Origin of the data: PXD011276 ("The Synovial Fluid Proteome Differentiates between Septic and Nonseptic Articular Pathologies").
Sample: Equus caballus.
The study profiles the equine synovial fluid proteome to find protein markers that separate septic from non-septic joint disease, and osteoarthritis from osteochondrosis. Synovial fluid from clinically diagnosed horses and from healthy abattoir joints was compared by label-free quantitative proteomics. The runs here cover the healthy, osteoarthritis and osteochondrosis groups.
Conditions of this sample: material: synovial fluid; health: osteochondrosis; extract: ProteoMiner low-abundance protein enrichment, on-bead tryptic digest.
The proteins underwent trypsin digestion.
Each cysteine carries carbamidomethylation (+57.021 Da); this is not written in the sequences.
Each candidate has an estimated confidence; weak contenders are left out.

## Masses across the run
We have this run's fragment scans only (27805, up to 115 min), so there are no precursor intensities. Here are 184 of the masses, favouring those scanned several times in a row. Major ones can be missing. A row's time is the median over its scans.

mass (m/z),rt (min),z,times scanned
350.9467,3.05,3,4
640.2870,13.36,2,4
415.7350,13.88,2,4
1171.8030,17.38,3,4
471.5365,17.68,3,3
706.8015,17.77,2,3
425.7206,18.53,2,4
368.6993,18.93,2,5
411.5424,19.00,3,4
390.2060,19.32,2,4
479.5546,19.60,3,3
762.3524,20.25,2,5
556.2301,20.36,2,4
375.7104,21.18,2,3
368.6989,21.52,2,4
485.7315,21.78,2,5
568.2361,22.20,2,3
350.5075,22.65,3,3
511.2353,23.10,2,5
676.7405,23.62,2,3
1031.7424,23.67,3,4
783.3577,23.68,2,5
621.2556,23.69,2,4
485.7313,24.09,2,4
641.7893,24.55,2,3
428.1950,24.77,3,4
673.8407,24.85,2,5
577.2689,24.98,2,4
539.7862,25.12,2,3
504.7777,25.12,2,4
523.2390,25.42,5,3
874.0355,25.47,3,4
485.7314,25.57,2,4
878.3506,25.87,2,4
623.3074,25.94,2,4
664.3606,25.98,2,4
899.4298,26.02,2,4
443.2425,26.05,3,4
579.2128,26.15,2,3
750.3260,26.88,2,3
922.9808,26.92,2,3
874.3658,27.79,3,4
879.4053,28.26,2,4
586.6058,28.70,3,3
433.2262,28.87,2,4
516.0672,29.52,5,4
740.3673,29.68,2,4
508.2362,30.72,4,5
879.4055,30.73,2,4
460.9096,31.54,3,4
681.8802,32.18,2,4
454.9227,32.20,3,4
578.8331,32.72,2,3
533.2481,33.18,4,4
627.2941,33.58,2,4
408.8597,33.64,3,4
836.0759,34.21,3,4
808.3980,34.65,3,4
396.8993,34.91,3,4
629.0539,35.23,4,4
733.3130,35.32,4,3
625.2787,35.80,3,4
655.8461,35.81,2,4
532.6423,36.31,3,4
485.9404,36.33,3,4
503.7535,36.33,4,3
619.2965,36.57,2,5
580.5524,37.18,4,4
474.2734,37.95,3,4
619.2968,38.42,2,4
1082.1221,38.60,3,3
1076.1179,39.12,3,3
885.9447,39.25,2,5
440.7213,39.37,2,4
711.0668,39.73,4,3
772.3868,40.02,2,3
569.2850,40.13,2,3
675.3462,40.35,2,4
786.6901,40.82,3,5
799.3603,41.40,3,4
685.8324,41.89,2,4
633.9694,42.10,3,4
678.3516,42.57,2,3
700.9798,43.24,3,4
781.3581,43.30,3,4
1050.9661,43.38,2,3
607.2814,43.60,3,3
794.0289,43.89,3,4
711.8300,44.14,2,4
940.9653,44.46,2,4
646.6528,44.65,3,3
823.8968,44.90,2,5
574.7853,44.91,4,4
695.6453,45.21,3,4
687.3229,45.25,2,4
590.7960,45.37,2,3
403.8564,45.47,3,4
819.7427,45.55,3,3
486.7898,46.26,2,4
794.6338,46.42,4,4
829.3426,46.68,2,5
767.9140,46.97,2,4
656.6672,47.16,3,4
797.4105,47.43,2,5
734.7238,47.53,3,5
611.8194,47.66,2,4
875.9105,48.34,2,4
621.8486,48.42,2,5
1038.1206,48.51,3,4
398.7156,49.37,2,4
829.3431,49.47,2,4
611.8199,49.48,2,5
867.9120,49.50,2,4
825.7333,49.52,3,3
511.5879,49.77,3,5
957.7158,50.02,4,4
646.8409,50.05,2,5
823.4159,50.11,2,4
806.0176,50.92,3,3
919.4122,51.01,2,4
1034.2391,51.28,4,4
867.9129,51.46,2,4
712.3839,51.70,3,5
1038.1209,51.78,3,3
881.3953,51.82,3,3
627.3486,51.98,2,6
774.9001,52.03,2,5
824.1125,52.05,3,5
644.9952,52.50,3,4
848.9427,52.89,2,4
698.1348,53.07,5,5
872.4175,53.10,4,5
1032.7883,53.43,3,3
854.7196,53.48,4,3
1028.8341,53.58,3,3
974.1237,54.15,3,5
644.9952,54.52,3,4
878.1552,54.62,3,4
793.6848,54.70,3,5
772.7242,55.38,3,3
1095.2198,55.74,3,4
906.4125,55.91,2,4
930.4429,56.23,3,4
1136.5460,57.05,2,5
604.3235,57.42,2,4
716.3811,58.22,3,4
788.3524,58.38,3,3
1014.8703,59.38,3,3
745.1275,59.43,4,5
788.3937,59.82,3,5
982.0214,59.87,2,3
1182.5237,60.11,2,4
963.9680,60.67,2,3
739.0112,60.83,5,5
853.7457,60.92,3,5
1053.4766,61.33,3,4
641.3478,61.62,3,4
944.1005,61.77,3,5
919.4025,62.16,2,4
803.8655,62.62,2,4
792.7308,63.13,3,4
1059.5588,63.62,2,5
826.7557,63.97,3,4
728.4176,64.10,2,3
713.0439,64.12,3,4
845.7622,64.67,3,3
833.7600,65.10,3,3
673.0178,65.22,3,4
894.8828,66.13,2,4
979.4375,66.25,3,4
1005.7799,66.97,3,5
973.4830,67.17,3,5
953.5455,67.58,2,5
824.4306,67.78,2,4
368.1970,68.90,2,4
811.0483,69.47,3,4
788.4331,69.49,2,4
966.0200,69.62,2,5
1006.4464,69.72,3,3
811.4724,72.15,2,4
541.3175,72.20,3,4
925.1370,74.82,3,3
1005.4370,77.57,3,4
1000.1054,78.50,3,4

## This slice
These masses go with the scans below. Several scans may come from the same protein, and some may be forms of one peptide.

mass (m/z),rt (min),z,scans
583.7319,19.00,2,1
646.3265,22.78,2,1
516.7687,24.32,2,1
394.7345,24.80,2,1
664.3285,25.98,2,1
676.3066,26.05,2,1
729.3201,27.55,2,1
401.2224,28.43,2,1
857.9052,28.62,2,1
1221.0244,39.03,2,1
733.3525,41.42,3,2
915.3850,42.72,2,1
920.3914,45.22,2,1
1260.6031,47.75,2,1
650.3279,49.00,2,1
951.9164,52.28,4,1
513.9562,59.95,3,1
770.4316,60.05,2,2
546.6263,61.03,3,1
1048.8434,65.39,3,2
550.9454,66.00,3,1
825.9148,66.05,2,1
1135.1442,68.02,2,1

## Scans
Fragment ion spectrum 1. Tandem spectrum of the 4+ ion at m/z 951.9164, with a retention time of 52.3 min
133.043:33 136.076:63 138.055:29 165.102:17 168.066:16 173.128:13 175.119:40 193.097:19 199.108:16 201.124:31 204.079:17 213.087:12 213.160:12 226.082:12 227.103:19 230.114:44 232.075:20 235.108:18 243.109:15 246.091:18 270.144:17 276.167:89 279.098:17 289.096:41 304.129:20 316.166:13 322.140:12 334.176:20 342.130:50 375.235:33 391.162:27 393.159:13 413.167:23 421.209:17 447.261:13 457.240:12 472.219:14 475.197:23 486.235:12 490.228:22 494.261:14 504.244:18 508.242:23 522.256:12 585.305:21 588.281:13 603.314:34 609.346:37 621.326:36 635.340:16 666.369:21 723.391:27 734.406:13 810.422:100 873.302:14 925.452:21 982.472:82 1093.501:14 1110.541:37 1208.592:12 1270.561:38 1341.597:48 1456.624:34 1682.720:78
Peak annotations: 175.119 y1 +R, 276.167 y2 +T, 375.235 y3 +V, 609.346 y5 +PH, 666.369 y6 +G, 723.391 y7 +G, 810.422 y8 +S, 925.452 y9 +D, 982.472 y10 +G, 1270.561 y12 +CQ, 1341.597 y13 +A, 1456.624 y14 +D, 1682.720 y16 +PE, 201.124 b2 +LS, 522.256 b5 +SSF, 621.326 b6 +V, 734.406 b7 +I, 1208.592 b11, 1093.501 y11-NH3, 270.144 b3-H2O, 504.244 b5-H2O, 603.314 b6-H2O, 173.128 a2, 494.261 a5, 199.108 internal PE-CO, 204.079 internal CA-CO, 213.160 internal VI, 227.103 internal PE, 230.114 internal TQ, 232.075 internal CA, 235.108 internal SF, 243.109 internal QN, 246.091 internal NM, 279.098 internal YD, 289.096 internal CQ, 304.129 internal SSF-H2O, 316.166 internal SFV-H2O, 322.140 internal SSF, 334.176 internal SFV, 342.130 internal PED, 393.159 internal NMF, 413.167 internal PEDA, 421.209 internal SSFV, 447.261 internal SFVI, 457.240 internal ITQN, 475.197 internal TQNM, 133.043 immonium C(cam), 136.076 immonium Y
Assignment: LSSSFVITQNMFCAGYDSNPEDACQGDSGGPHVTR
Posterior probability: 99%
Source protein: Coagulation factor X (F10, F6TDH5)

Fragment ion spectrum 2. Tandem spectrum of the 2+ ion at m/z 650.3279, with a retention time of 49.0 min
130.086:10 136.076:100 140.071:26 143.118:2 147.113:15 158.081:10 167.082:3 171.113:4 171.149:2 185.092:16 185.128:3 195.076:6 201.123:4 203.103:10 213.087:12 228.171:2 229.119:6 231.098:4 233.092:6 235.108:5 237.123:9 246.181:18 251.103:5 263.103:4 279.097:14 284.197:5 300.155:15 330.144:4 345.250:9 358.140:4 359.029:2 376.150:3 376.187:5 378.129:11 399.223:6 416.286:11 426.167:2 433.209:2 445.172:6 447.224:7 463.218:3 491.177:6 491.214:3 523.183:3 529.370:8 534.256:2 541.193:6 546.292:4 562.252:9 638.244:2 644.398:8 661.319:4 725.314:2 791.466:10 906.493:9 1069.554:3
Peak annotations: 147.113 y1 +K, 246.181 y2 +V, 345.250 y3 +V, 416.286 y4 +A, 529.370 y5 +I, 644.398 y6 +D, 791.466 y7 +F, 906.493 y8 +D, 1069.554 y9 +Y, 231.098 b2 +ET, 130.086 y1-NH3, 228.171 y2-H2O, 213.087 b2-H2O, 376.150 b3-H2O, 491.177 b4-H2O, 638.244 b5-H2O, 203.103 a2, 143.118 internal AV-CO, 171.113 internal AV, 185.128 internal IA, 201.123 internal DI-CO, 229.119 internal DI, 235.108 internal DF-CO, 251.103 internal YD-CO, 263.103 internal DF, 279.097 internal YD, 284.197 internal IAV, 300.155 internal DIA, 376.187 internal FDI, 378.129 internal DFD, 399.223 internal DIAV, 426.167 internal YDF, 447.224 internal FDIA, 491.214 internal DFDI, 541.193 internal YDFD, 136.076 immonium Y
Assignment: ETYDFDIAVVK
Posterior probability: 99%
Source protein: Coagulation factor X (F10, F6TDH5)

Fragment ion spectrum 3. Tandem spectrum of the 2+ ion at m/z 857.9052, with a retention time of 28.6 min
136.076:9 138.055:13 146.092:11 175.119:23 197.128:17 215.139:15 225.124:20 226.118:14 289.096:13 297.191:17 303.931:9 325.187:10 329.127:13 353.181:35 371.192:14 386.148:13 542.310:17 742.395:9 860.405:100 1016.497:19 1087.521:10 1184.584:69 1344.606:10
Peak annotations: 175.119 y1 +R, 860.405 y7, 1016.497 y9 +GV, 1087.521 y10 +A, 1184.584 y11 +P, 1344.606 y12 +C, 371.192 b3 +ELQ, 225.124 b2-H2O, 353.181 b3-H2O, 215.139 a2, 197.128 internal VP, 226.118 internal PAG, 289.096 internal QC, 325.187 internal PAGV, 329.127 internal CPA, 386.148 internal QCP
Assignment: ELQCPAGVPCQQTAR
Posterior probability: 90%
Source protein: Neurogenic locus notch homolog protein 3 (NOTCH3, A0A9L0TNV8)

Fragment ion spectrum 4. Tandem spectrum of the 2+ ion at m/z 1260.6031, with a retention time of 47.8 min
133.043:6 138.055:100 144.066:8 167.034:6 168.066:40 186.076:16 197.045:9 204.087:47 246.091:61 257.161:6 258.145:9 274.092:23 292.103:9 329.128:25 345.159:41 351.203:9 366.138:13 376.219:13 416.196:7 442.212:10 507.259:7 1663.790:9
Peak annotations: 376.219 y3 +TQK, 507.259 y4 +M, 1663.790 y14, 246.091 b2 +MN, 345.159 b3 +V, 416.196 b4 +A, 257.161 y2-H2O, 258.145 y2-NH3, 329.128 internal PAC, 442.212 internal PACL, 133.043 immonium C(cam)
Assignment: MNVAPACLPEKDWAESTLMTQK
Posterior probability: 90%
Source protein: Coagulation factor X (F10, F6TDH5)

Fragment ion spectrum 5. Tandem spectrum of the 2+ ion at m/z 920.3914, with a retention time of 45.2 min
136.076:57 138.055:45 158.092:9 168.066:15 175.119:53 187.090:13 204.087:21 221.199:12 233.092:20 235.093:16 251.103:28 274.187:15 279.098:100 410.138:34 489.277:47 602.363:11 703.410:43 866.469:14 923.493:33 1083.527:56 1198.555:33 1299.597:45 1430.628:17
Peak annotations: 175.119 y1 +R, 274.187 y2 +V, 489.277 y4 +SQ, 602.363 y5 +I, 703.410 y6 +T, 866.469 y7 +Y, 923.493 y8 +G, 1083.527 y9 +C, 1198.555 y10 +D, 1299.597 y11 +T, 1430.628 y12 +M, 279.098 b2 +YD, 410.138 b3 +M, 158.092 y1-NH3, 251.103 a2, 136.076 immonium Y
Assignment: YDMMTDCGYTISQVR
Posterior probability: 99%
Source protein: Olfactomedin like 3 (OLFML3, A0A5F5PWX1)

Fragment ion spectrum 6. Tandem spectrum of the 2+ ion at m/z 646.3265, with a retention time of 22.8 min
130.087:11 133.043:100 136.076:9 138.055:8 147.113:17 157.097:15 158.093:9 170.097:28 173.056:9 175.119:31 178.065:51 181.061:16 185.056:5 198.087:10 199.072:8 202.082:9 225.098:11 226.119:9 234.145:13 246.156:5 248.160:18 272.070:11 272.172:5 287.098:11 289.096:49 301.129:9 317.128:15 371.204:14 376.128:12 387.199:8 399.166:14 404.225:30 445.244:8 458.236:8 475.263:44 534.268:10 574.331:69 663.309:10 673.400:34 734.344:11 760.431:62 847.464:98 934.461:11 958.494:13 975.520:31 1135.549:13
Peak annotations: 175.119 y1 +R, 246.156 y2 +A, 404.225 y4 +GT, 475.263 y5 +A, 574.331 y6 +V, 673.400 y7 +V, 760.431 y8 +S, 847.464 y9 +S, 975.520 y10 +Q, 1135.549 y11 +C, 157.097 b2 +GV, 317.128 b3 +C, 158.093 y1-NH3, 387.199 y4-NH3, 458.236 y5-NH3, 958.494 y10-NH3, 289.096 internal CQ, 376.128 internal CQS, 133.043 immonium C(cam)
Assignment: GVCQSSVVAGTAR
Posterior probability: 99%
Source protein: Neurogenic locus notch homolog protein 3 (NOTCH3, A0A9L0TNV8)

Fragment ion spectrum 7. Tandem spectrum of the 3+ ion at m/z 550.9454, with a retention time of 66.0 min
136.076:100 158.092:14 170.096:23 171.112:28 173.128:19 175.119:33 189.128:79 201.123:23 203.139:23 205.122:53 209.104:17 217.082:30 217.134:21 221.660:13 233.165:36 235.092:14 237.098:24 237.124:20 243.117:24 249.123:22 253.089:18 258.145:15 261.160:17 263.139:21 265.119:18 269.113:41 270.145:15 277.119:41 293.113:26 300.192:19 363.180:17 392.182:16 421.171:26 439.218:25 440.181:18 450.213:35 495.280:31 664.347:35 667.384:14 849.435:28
Peak annotations: 175.119 y1 +R, 363.180 y3 +GM, 450.213 y4 +S, 664.347 y6 +IT, 263.139 b2 +VY, 392.182 b3 +E, 158.092 y1-NH3, 440.181 internal YEF, 136.076 immonium Y
Assignment: VYEFLSTFITSGMR
Posterior probability: 90%
Source protein: Phospholipid transfer protein (PLTP, F7CR03)

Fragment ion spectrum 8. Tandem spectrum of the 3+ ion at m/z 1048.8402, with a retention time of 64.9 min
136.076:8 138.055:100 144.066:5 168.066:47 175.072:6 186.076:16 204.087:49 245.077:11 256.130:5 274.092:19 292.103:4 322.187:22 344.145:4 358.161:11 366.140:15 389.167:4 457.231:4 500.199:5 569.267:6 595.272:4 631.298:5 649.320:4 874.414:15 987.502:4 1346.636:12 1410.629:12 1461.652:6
Peak annotations: 322.187 y2 +FR, 1410.629 y13, 175.072 b2 +SS, 389.167 b4 +VD, 631.298 b6 +EL, 987.502 b19(2+), 1346.636 y13-CH4SO, 1461.652 y14-CH4SO, 256.130 b3-H2O, 500.199 b5-H2O, 136.076 immonium Y
Assignment: SSVDELVGIDYSLLKDPAASASNLDM[+15.9949]DFR
Posterior probability: 60%
Source protein: Phospholipid transfer protein (PLTP, F7CR03), if the peptide is right

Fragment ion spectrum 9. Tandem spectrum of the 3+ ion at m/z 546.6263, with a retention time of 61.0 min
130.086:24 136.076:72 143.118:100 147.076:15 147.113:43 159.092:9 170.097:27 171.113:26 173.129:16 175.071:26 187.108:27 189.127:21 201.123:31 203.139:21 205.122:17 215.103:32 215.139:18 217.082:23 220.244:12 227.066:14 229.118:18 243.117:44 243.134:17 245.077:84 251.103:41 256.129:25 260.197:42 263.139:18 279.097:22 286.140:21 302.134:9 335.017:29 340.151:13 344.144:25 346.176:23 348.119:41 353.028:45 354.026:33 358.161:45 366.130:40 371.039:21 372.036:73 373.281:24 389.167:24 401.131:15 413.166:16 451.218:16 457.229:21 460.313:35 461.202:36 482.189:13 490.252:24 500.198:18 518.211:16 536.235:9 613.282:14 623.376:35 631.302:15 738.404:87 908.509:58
Peak annotations: 147.113 y1 +K, 260.197 y2 +L, 373.281 y3 +L, 460.313 y4 +S, 623.376 y5 +Y, 738.404 y6 +D, 908.509 y8 +GI, 175.071 b2 +SS, 389.167 b4 +VD, 518.211 b5 +E, 130.086 y1-NH3, 256.129 b3-H2O, 500.198 b5-H2O, 613.282 b6-H2O, 147.076 a2, 286.140 internal GID, 302.134 internal SVD, 340.151 internal DEL-H2O, 344.144 internal VDE, 348.119 internal DYS-H2O, 358.161 internal DEL, 366.130 internal DYS, 457.229 internal VDEL, 136.076 immonium Y
Assignment: SSVDELVGIDYSLLK
Posterior probability: 99%
Source protein: Phospholipid transfer protein (PLTP, F7CR03)

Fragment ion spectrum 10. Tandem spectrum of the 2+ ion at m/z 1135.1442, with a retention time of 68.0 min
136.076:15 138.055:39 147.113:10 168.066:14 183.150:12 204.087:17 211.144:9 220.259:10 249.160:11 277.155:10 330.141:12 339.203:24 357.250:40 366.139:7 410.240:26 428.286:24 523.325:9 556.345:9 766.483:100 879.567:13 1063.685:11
Peak annotations: 147.113 y1 +K, 357.250 y3 +PL, 428.286 y4 +A, 556.345 y5 +Q, 766.483 y7 +PL, 879.567 y8 +I, 1063.685 y10 +AL, 277.155 b2 +IY, 249.160 a2, 183.150 internal IP-CO, 211.144 internal IP, 330.141 internal SNQ, 339.203 internal PLQ, 410.240 internal PLQA, 136.076 immonium Y
Assignment: IYSNQSALESLALIPLQAPLK
Posterior probability: 90%
Source protein: Phospholipid transfer protein (PLTP, F7CR03)

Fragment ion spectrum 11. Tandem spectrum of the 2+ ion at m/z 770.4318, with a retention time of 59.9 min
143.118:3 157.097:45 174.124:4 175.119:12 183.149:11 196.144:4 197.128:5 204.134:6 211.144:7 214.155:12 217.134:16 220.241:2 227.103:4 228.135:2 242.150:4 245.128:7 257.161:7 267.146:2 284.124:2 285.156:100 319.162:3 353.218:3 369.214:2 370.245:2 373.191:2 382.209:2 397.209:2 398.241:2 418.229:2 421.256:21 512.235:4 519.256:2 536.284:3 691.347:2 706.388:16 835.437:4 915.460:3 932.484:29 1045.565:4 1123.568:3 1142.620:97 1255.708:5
Peak annotations: 175.119 y1 +R, 421.256 y3 +FV, 536.284 y4 +D, 706.388 y6 +GI, 835.437 y7 +E, 932.484 y8 +P, 1045.565 y9 +L, 1142.620 y10 +P, 1255.708 y11 +I, 157.097 b2 +GV, 285.156 b3 +Q, 398.241 b4 +I, 519.256 y4-NH3, 915.460 y8-NH3, 267.146 b3-H2O, 257.161 a3, 370.245 a4, 183.149 internal IP-CO, 211.144 internal IP, 214.155 internal QI-CO, 227.103 internal PE, 228.135 internal VQ, 242.150 internal QI, 284.124 internal PEG, 397.209 internal LPEG, 512.235 internal PEGID
Assignment: GVQIPLPEGIDFVR
Posterior probability: 99%
Source protein: Phospholipid transfer protein (PLTP, F7CR03)

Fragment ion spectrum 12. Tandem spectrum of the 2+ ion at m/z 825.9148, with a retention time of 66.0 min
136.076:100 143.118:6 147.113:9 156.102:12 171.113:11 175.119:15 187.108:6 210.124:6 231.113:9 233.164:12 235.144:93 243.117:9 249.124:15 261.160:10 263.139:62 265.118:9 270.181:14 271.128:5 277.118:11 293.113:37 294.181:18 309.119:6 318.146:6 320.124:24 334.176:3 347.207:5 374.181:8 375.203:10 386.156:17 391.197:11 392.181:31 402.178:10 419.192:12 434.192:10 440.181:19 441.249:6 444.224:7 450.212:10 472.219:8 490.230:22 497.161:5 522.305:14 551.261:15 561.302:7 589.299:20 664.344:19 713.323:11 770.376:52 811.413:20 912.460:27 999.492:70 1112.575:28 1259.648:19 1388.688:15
Same neutral mass as scan 7, in a different charge state and at about the same time. Recurring here: scan 7's b2, b3, y1, y4 and y6.
Peak annotations: 175.119 y1 +R, 450.212 y4 +SGM, 551.261 y5 +T, 664.344 y6 +I, 811.413 y7 +F, 912.460 y8 +T, 999.492 y9 +S, 1112.575 y10 +L, 1259.648 y11 +F, 1388.688 y12 +E, 263.139 b2 +VY, 392.181 b3 +E, 235.144 a2, 231.113 internal TF-H2O, 233.164 internal FL-CO, 249.124 internal TF, 261.160 internal FL, 265.118 internal YE-CO, 277.118 internal EF, 293.113 internal YE, 440.181 internal YEF, 136.076 immonium Y
Assignment: VYEFLSTFITSGMR
Posterior probability: 99%
Source protein: Phospholipid transfer protein (PLTP, F7CR03)

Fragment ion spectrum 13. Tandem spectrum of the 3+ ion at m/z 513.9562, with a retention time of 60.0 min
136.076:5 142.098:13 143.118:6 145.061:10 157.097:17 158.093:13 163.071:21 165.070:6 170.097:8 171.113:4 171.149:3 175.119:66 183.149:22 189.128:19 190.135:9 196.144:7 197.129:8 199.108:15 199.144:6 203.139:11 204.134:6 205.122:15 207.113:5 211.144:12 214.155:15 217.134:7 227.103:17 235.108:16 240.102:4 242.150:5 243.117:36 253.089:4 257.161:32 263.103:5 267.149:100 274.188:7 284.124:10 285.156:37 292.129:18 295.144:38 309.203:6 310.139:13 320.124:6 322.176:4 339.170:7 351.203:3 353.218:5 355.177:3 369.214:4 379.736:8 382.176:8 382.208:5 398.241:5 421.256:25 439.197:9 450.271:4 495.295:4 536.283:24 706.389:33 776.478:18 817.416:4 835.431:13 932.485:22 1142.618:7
Same neutral mass as scan 11, at another charge and at about the same time. The peaks in common include that scan's b4, y1, y3, y4, y6, y7, y8 and y10.
Peak annotations: 175.119 y1 +R, 274.188 y2 +V, 421.256 y3 +F, 536.283 y4 +D, 706.389 y6 +GI, 835.431 y7 +E, 932.485 y8 +P, 1142.618 y10 +PL, 157.097 b2 +GV, 285.156 b3 +Q, 398.241 b4 +I, 495.295 b5 +P, 158.093 y1-NH3, 817.416 y7-H2O, 257.161 a3, 143.118 internal GI-CO, 171.113 internal GI, 183.149 internal IP-CO, 199.108 internal PE-CO, 211.144 internal IP, 214.155 internal QI-CO, 227.103 internal PE, 235.108 internal DF-CO, 242.150 internal QI, 263.103 internal DF, 284.124 internal PEG
Assignment: GVQIPLPEGIDFVR
Posterior probability: 99%
Source protein: Phospholipid transfer protein (PLTP, F7CR03)

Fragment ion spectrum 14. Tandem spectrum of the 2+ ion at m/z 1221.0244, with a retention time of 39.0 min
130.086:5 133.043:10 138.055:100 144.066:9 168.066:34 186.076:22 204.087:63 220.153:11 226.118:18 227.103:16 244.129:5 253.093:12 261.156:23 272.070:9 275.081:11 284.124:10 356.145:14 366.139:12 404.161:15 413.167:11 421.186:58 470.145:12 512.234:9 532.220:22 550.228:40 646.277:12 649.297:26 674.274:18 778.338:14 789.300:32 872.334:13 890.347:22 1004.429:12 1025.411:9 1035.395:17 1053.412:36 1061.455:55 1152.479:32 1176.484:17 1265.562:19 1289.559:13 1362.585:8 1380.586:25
Peak annotations: 261.156 y2 +NK, 421.186 y3 +C, 550.228 y4 +E, 649.297 y5 +V, 778.338 y6 +E, 1004.429 y8 +PE, 1061.455 y9 +G, 1176.484 y10 +D, 1289.559 y11 +L, 674.274 b6, 789.300 b7 +D, 890.347 b8 +T, 1053.412 b9 +Y, 1152.479 b10 +V, 1265.562 b11 +L, 1380.586 b12 +D, 130.086 y1-NH3, 244.129 y2-NH3, 404.161 y3-NH3, 532.220 y4-H2O, 872.334 b8-H2O, 1035.395 b9-H2O, 1362.585 b12-H2O, 646.277 a6, 1025.411 a9, 227.103 internal PE, 253.093 internal HD, 275.081 internal CN, 284.124 internal GPE, 356.145 internal PEE, 413.167 internal GPEE, 470.145 internal GCHD, 133.043 immonium C(cam)
Assignment: ATFGCHDTYVLDGPEEVECNK
Posterior probability: 99%
Source protein: Beta-2-glycoprotein 1 (APOH, F6Z041)

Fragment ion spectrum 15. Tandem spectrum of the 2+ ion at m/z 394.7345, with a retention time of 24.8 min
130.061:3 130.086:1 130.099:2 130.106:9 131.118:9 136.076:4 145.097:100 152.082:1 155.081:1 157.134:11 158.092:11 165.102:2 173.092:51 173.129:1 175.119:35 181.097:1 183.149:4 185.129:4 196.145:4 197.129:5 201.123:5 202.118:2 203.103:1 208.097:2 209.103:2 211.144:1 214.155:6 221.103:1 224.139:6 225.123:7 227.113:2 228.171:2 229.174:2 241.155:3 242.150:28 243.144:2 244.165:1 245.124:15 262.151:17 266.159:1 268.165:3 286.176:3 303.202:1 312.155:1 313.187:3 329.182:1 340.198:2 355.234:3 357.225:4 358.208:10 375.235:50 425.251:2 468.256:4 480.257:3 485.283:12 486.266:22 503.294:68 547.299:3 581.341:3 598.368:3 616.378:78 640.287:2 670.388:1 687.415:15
Peak annotations: 175.119 y1 +R, 262.151 y2 +S, 375.235 y3 +L, 503.294 y4 +Q, 616.378 y5 +L, 687.415 y6 +A, 173.092 b2 +TA, 286.176 b3 +L, 158.092 y1-NH3, 245.124 y2-NH3, 357.225 y3-H2O, 358.208 y3-NH3, 485.283 y4-H2O, 486.266 y4-NH3, 243.144 y4-H2O(2+), 598.368 y5-H2O, 670.388 y6-NH3, 155.081 b2-H2O, 268.165 b3-H2O, 145.097 a2, 157.134 internal AL-CO, 173.129 internal LS-CO, 185.129 internal AL, 201.123 internal LS, 214.155 internal LQ-CO, 242.150 internal LQ, 313.187 internal ALQ, 329.182 internal QLS, 355.234 internal LQL
Assignment: TALQLSR
Posterior probability: 99%
Source protein: Phospholipid transfer protein (PLTP, F7CR03)

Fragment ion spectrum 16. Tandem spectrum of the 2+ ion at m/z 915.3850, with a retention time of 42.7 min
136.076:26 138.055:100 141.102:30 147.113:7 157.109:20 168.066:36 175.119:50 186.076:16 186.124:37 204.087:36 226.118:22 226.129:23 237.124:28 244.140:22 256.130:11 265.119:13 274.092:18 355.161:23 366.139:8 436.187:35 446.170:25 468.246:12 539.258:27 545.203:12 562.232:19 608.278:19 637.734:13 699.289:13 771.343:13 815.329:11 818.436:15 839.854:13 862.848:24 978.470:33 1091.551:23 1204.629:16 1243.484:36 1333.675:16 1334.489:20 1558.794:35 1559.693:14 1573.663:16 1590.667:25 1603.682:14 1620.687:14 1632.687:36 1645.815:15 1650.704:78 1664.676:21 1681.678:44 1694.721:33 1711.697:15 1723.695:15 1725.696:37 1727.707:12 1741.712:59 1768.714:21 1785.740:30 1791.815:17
Peak annotations: nothing assigned
Assignment: none found

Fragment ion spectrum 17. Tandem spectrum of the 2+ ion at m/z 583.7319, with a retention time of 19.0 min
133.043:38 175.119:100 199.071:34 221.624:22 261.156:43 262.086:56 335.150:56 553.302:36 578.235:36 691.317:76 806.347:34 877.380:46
Peak annotations: 175.119 y1 +R, 335.150 y2 +C, 578.235 y4 +NE, 691.317 y5 +I, 806.347 y6 +D, 877.380 y7 +A, 133.043 a1, 262.086 a2
Assignment: CEADINECR
Posterior probability: 99%
Source protein: Neurogenic locus notch homolog protein 3 (NOTCH3, A0A9L0TNV8)

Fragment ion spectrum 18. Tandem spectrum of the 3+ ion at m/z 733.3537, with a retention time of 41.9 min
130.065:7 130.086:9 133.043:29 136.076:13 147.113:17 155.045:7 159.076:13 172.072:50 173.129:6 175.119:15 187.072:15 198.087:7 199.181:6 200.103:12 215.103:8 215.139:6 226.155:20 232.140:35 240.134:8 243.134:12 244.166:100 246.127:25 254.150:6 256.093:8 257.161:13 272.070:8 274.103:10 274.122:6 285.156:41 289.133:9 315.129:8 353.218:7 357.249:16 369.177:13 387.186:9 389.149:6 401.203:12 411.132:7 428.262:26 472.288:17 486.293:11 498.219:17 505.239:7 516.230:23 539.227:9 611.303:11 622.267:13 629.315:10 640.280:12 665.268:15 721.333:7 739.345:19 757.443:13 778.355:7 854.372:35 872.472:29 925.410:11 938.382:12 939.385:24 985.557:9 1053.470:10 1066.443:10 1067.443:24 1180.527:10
Peak annotations: 147.113 y1 +K, 244.166 y2 +P, 357.249 y3 +I, 486.293 y4 +E, 757.443 y7 +GTI, 872.472 y8 +D, 985.557 y9 +I, 289.133 b2 +KC, 539.227 b4 +SY, 640.280 b5 +T, 739.345 b6 +V, 854.372 b7 +D, 925.410 b8 +A, 1053.470 b9 +Q, 130.086 y1-NH3, 226.155 y2-H2O, 622.267 b5-H2O, 721.333 b6-H2O, 256.093 internal DGT-H2O, 274.103 internal DGT, 315.129 internal DAQ, 387.186 internal TVDA, 389.149 internal CID, 401.203 internal GTIE, 411.132 internal CSY, 133.043 immonium C(cam), 136.076 immonium Y
Assignment: KCSYTVDAQCIDGTIEIPK
Posterior probability: 99%
Source protein: Beta-2-glycoprotein 1 (APOH, F6Z041)

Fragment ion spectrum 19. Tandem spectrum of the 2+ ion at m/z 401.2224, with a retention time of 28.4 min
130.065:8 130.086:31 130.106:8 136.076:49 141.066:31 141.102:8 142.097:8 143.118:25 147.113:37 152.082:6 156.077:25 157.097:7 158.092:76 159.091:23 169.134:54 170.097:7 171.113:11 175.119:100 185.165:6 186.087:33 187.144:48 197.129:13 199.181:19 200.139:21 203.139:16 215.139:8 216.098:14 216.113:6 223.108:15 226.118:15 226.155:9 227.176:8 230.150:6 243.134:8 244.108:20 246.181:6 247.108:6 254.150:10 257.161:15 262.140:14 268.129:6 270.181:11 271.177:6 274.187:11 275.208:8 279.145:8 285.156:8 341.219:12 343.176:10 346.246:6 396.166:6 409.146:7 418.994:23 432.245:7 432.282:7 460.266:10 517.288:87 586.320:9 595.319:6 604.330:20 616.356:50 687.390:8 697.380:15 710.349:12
Peak annotations: 175.119 y1 +R, 274.187 y2 +V, 460.266 y3 +W, 517.288 y4 +G, 616.356 y5 +V, 687.390 y6 +A, 186.087 b2 +NA, 285.156 b3 +V, 268.129 b3-NH3, 158.092 a2, 257.161 a3, 343.176 internal VGW, 159.091 immonium W
Assignment: NAVGWVR
Posterior probability: 99%
Source protein: Ig-like domain-containing protein (A0A3Q2HY39)

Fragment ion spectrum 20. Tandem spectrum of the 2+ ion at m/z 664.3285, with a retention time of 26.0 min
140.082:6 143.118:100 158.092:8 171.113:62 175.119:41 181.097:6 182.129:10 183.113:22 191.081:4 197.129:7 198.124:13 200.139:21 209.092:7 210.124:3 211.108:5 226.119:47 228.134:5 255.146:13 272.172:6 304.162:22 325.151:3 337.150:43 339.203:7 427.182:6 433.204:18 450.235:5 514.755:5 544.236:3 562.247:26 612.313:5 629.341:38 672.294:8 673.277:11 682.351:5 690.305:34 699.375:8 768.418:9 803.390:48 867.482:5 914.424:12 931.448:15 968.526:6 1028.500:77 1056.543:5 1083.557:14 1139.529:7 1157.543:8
Peak annotations: 175.119 y1 +R, 304.162 y2 +E, 433.204 y3 +E, 562.247 y4 +E, 690.305 y5 +Q, 803.390 y6 +L, 931.448 y7 +Q, 1028.500 y8 +P, 514.755 y8(2+), 1157.543 y9 +E, 171.113 b2 +AV, 158.092 y1-NH3, 544.236 y4-H2O, 672.294 y5-H2O, 673.277 y5-NH3, 914.424 y7-NH3, 1139.529 y9-H2O, 143.118 a2, 198.124 internal PQ-CO, 226.119 internal PQ, 339.203 internal PQL
Assignment: AVEPQLQEEER
Posterior probability: 99%
Source protein: Phospholipid transfer protein (PLTP, F7CR03)

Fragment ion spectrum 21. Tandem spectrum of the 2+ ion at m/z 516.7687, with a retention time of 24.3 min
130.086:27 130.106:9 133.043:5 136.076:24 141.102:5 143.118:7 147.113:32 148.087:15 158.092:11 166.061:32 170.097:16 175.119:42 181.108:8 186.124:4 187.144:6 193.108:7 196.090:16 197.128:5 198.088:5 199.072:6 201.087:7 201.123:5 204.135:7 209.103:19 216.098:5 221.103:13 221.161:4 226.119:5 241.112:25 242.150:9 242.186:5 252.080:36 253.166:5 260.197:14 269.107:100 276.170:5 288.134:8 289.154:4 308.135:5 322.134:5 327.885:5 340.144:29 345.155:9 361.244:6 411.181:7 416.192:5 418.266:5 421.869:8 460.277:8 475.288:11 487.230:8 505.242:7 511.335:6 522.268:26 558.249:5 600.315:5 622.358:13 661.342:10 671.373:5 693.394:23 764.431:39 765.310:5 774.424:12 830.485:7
Peak annotations: 147.113 y1 +K, 260.197 y2 +L, 361.244 y3 +T, 418.266 y4 +G, 475.288 y5 +G, 622.358 y6 +F, 693.394 y7 +A, 764.431 y8 +A, 269.107 b2 +MH, 340.144 b3 +A, 411.181 b4 +A, 558.249 b5 +F, 308.135 b6(2+) +G, 130.086 y1-NH3, 242.186 y2-H2O, 322.134 b3-H2O, 241.112 a2, 181.108 internal HA-CO, 198.088 internal GGT-H2O, 209.103 internal HA, 216.098 internal GGT
Assignment: MHAAFGGTLK
Posterior probability: 99%
Source protein: Phospholipid transfer protein (PLTP, F7CR03)

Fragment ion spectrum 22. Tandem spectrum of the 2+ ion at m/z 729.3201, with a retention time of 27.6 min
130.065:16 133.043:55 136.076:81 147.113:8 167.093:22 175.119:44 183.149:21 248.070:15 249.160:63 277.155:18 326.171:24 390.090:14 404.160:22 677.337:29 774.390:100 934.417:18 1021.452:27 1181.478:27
Peak annotations: 175.119 y1 +R, 677.337 y6, 774.390 y7 +P, 934.417 y8 +C, 1021.452 y9 +S, 1181.478 y10 +C, 277.155 b2 +YI, 249.160 a2, 248.070 internal CS, 133.043 immonium C(cam), 136.076 immonium Y
Assignment: YICSCPPGYQGR
Posterior probability: 99%
Source protein: Neurogenic locus notch homolog protein 3 (NOTCH3, A0A9L0TNV8)

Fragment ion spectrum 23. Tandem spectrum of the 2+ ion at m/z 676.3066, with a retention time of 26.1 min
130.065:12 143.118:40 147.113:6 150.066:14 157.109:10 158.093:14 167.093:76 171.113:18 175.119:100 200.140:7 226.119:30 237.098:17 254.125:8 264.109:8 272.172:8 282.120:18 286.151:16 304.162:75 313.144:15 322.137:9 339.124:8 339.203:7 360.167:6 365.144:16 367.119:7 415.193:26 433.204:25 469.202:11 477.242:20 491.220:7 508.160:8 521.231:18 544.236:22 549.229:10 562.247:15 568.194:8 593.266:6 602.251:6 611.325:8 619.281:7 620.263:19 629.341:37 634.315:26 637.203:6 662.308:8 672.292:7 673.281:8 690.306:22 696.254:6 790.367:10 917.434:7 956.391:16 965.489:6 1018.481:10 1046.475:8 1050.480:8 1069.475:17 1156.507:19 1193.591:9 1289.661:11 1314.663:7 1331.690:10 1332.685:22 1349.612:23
Against scan 20, this peptide measures about 23.96 Da heavier. Recurring here: scan 20's b2, y1, y2, y3, y4 and y5.
Peak annotations: 175.119 y1 +R, 304.162 y2 +E, 433.204 y3 +E, 562.247 y4 +E, 690.306 y5 +Q, 171.113 b2 +AV, 549.229 b5 +E[+23.9581]PQ, 662.308 b6 +L, 790.367 b7 +Q, 157.109 y1-H2O, 158.093 y1-NH3, 286.151 y2-H2O, 415.193 y3-H2O, 544.236 y4-H2O, 672.292 y5-H2O, 673.281 y5-NH3, 143.118 a2, 521.231 a5, 634.315 a6, 339.203 internal PQL
Assignment: AVEPQLQEEER, carrying an aluminium ion in place of three protons (+23.958 Da) at an undetermined site
Posterior probability: 90%
Source protein: Phospholipid transfer protein (PLTP, F7CR03)

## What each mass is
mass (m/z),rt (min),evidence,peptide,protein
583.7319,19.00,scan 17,CEADINECR,NOTCH3
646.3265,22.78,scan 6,GVCQSSVVAGTAR,NOTCH3
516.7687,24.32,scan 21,MHAAFGGTLK,PLTP
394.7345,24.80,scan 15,TALQLSR,PLTP
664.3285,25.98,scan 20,AVEPQLQEEER,PLTP
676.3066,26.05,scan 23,AVEPQLQEEER with an aluminium ion in place of three protons (+23.958 Da) (unlocalised),PLTP
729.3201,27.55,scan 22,YICSCPPGYQGR,NOTCH3
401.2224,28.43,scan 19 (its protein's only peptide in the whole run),NAVGWVR,Ig-like domain-containing protein (A0A3Q2HY39) (rests on one peptide)
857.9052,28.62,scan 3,ELQCPAGVPCQQTAR,NOTCH3
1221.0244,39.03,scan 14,ATFGCHDTYVLDGPEEVECNK,APOH
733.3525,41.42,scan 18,KCSYTVDAQCIDGTIEIPK,APOH
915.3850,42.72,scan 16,unlabelled,-
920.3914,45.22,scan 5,YDMMTDCGYTISQVR,OLFML3
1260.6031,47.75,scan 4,MNVAPACLPEKDWAESTLMTQK,F10
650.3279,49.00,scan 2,ETYDFDIAVVK,F10
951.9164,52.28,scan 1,LSSSFVITQNMFCAGYDSNPEDACQGDSGGPHVTR,F10
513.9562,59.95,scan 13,GVQIPLPEGIDFVR,PLTP
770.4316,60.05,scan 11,GVQIPLPEGIDFVR,PLTP
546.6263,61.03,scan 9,SSVDELVGIDYSLLK,PLTP
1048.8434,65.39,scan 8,SSVDELVGIDYSLLKDPAASASNLDM[+15.9949]DFR (uncertain),"PLTP, if the peptide is right"
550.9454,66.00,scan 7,VYEFLSTFITSGMR,PLTP
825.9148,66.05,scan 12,VYEFLSTFITSGMR,PLTP
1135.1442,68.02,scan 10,IYSNQSALESLALIPLQAPLK,PLTP

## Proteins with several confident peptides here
- Scans 1, 2 and 4: 3 peptides of Coagulation factor X (F10, F6TDH5). These scans cover residues 318-328, 337-358 and 393-427 of its 485 residues.
- Scans 3, 6, 17 and 22: 4 peptides of Neurogenic locus notch homolog protein 3 (NOTCH3, A0A9L0TNV8). These scans cover residues 238-250, 289-300, 1351-1359 and 1444-1458 of its 2486 residues.
- Scans 7, 9, 10, 11, 12, 13, 15, 20, 21 and 23: 7 peptides of Phospholipid transfer protein (PLTP, F7CR03). These scans cover residues 178-184, 204-213, 215-228, 258-272, 303-313, 446-466 and 484-497 of its 547 residues. Scan 8 may belong here too.
- Scans 14 and 18: 2 peptides of Beta-2-glycoprotein 1 (APOH, F6Z041). These scans cover residues 230-250 and 306-324 of its 345 residues.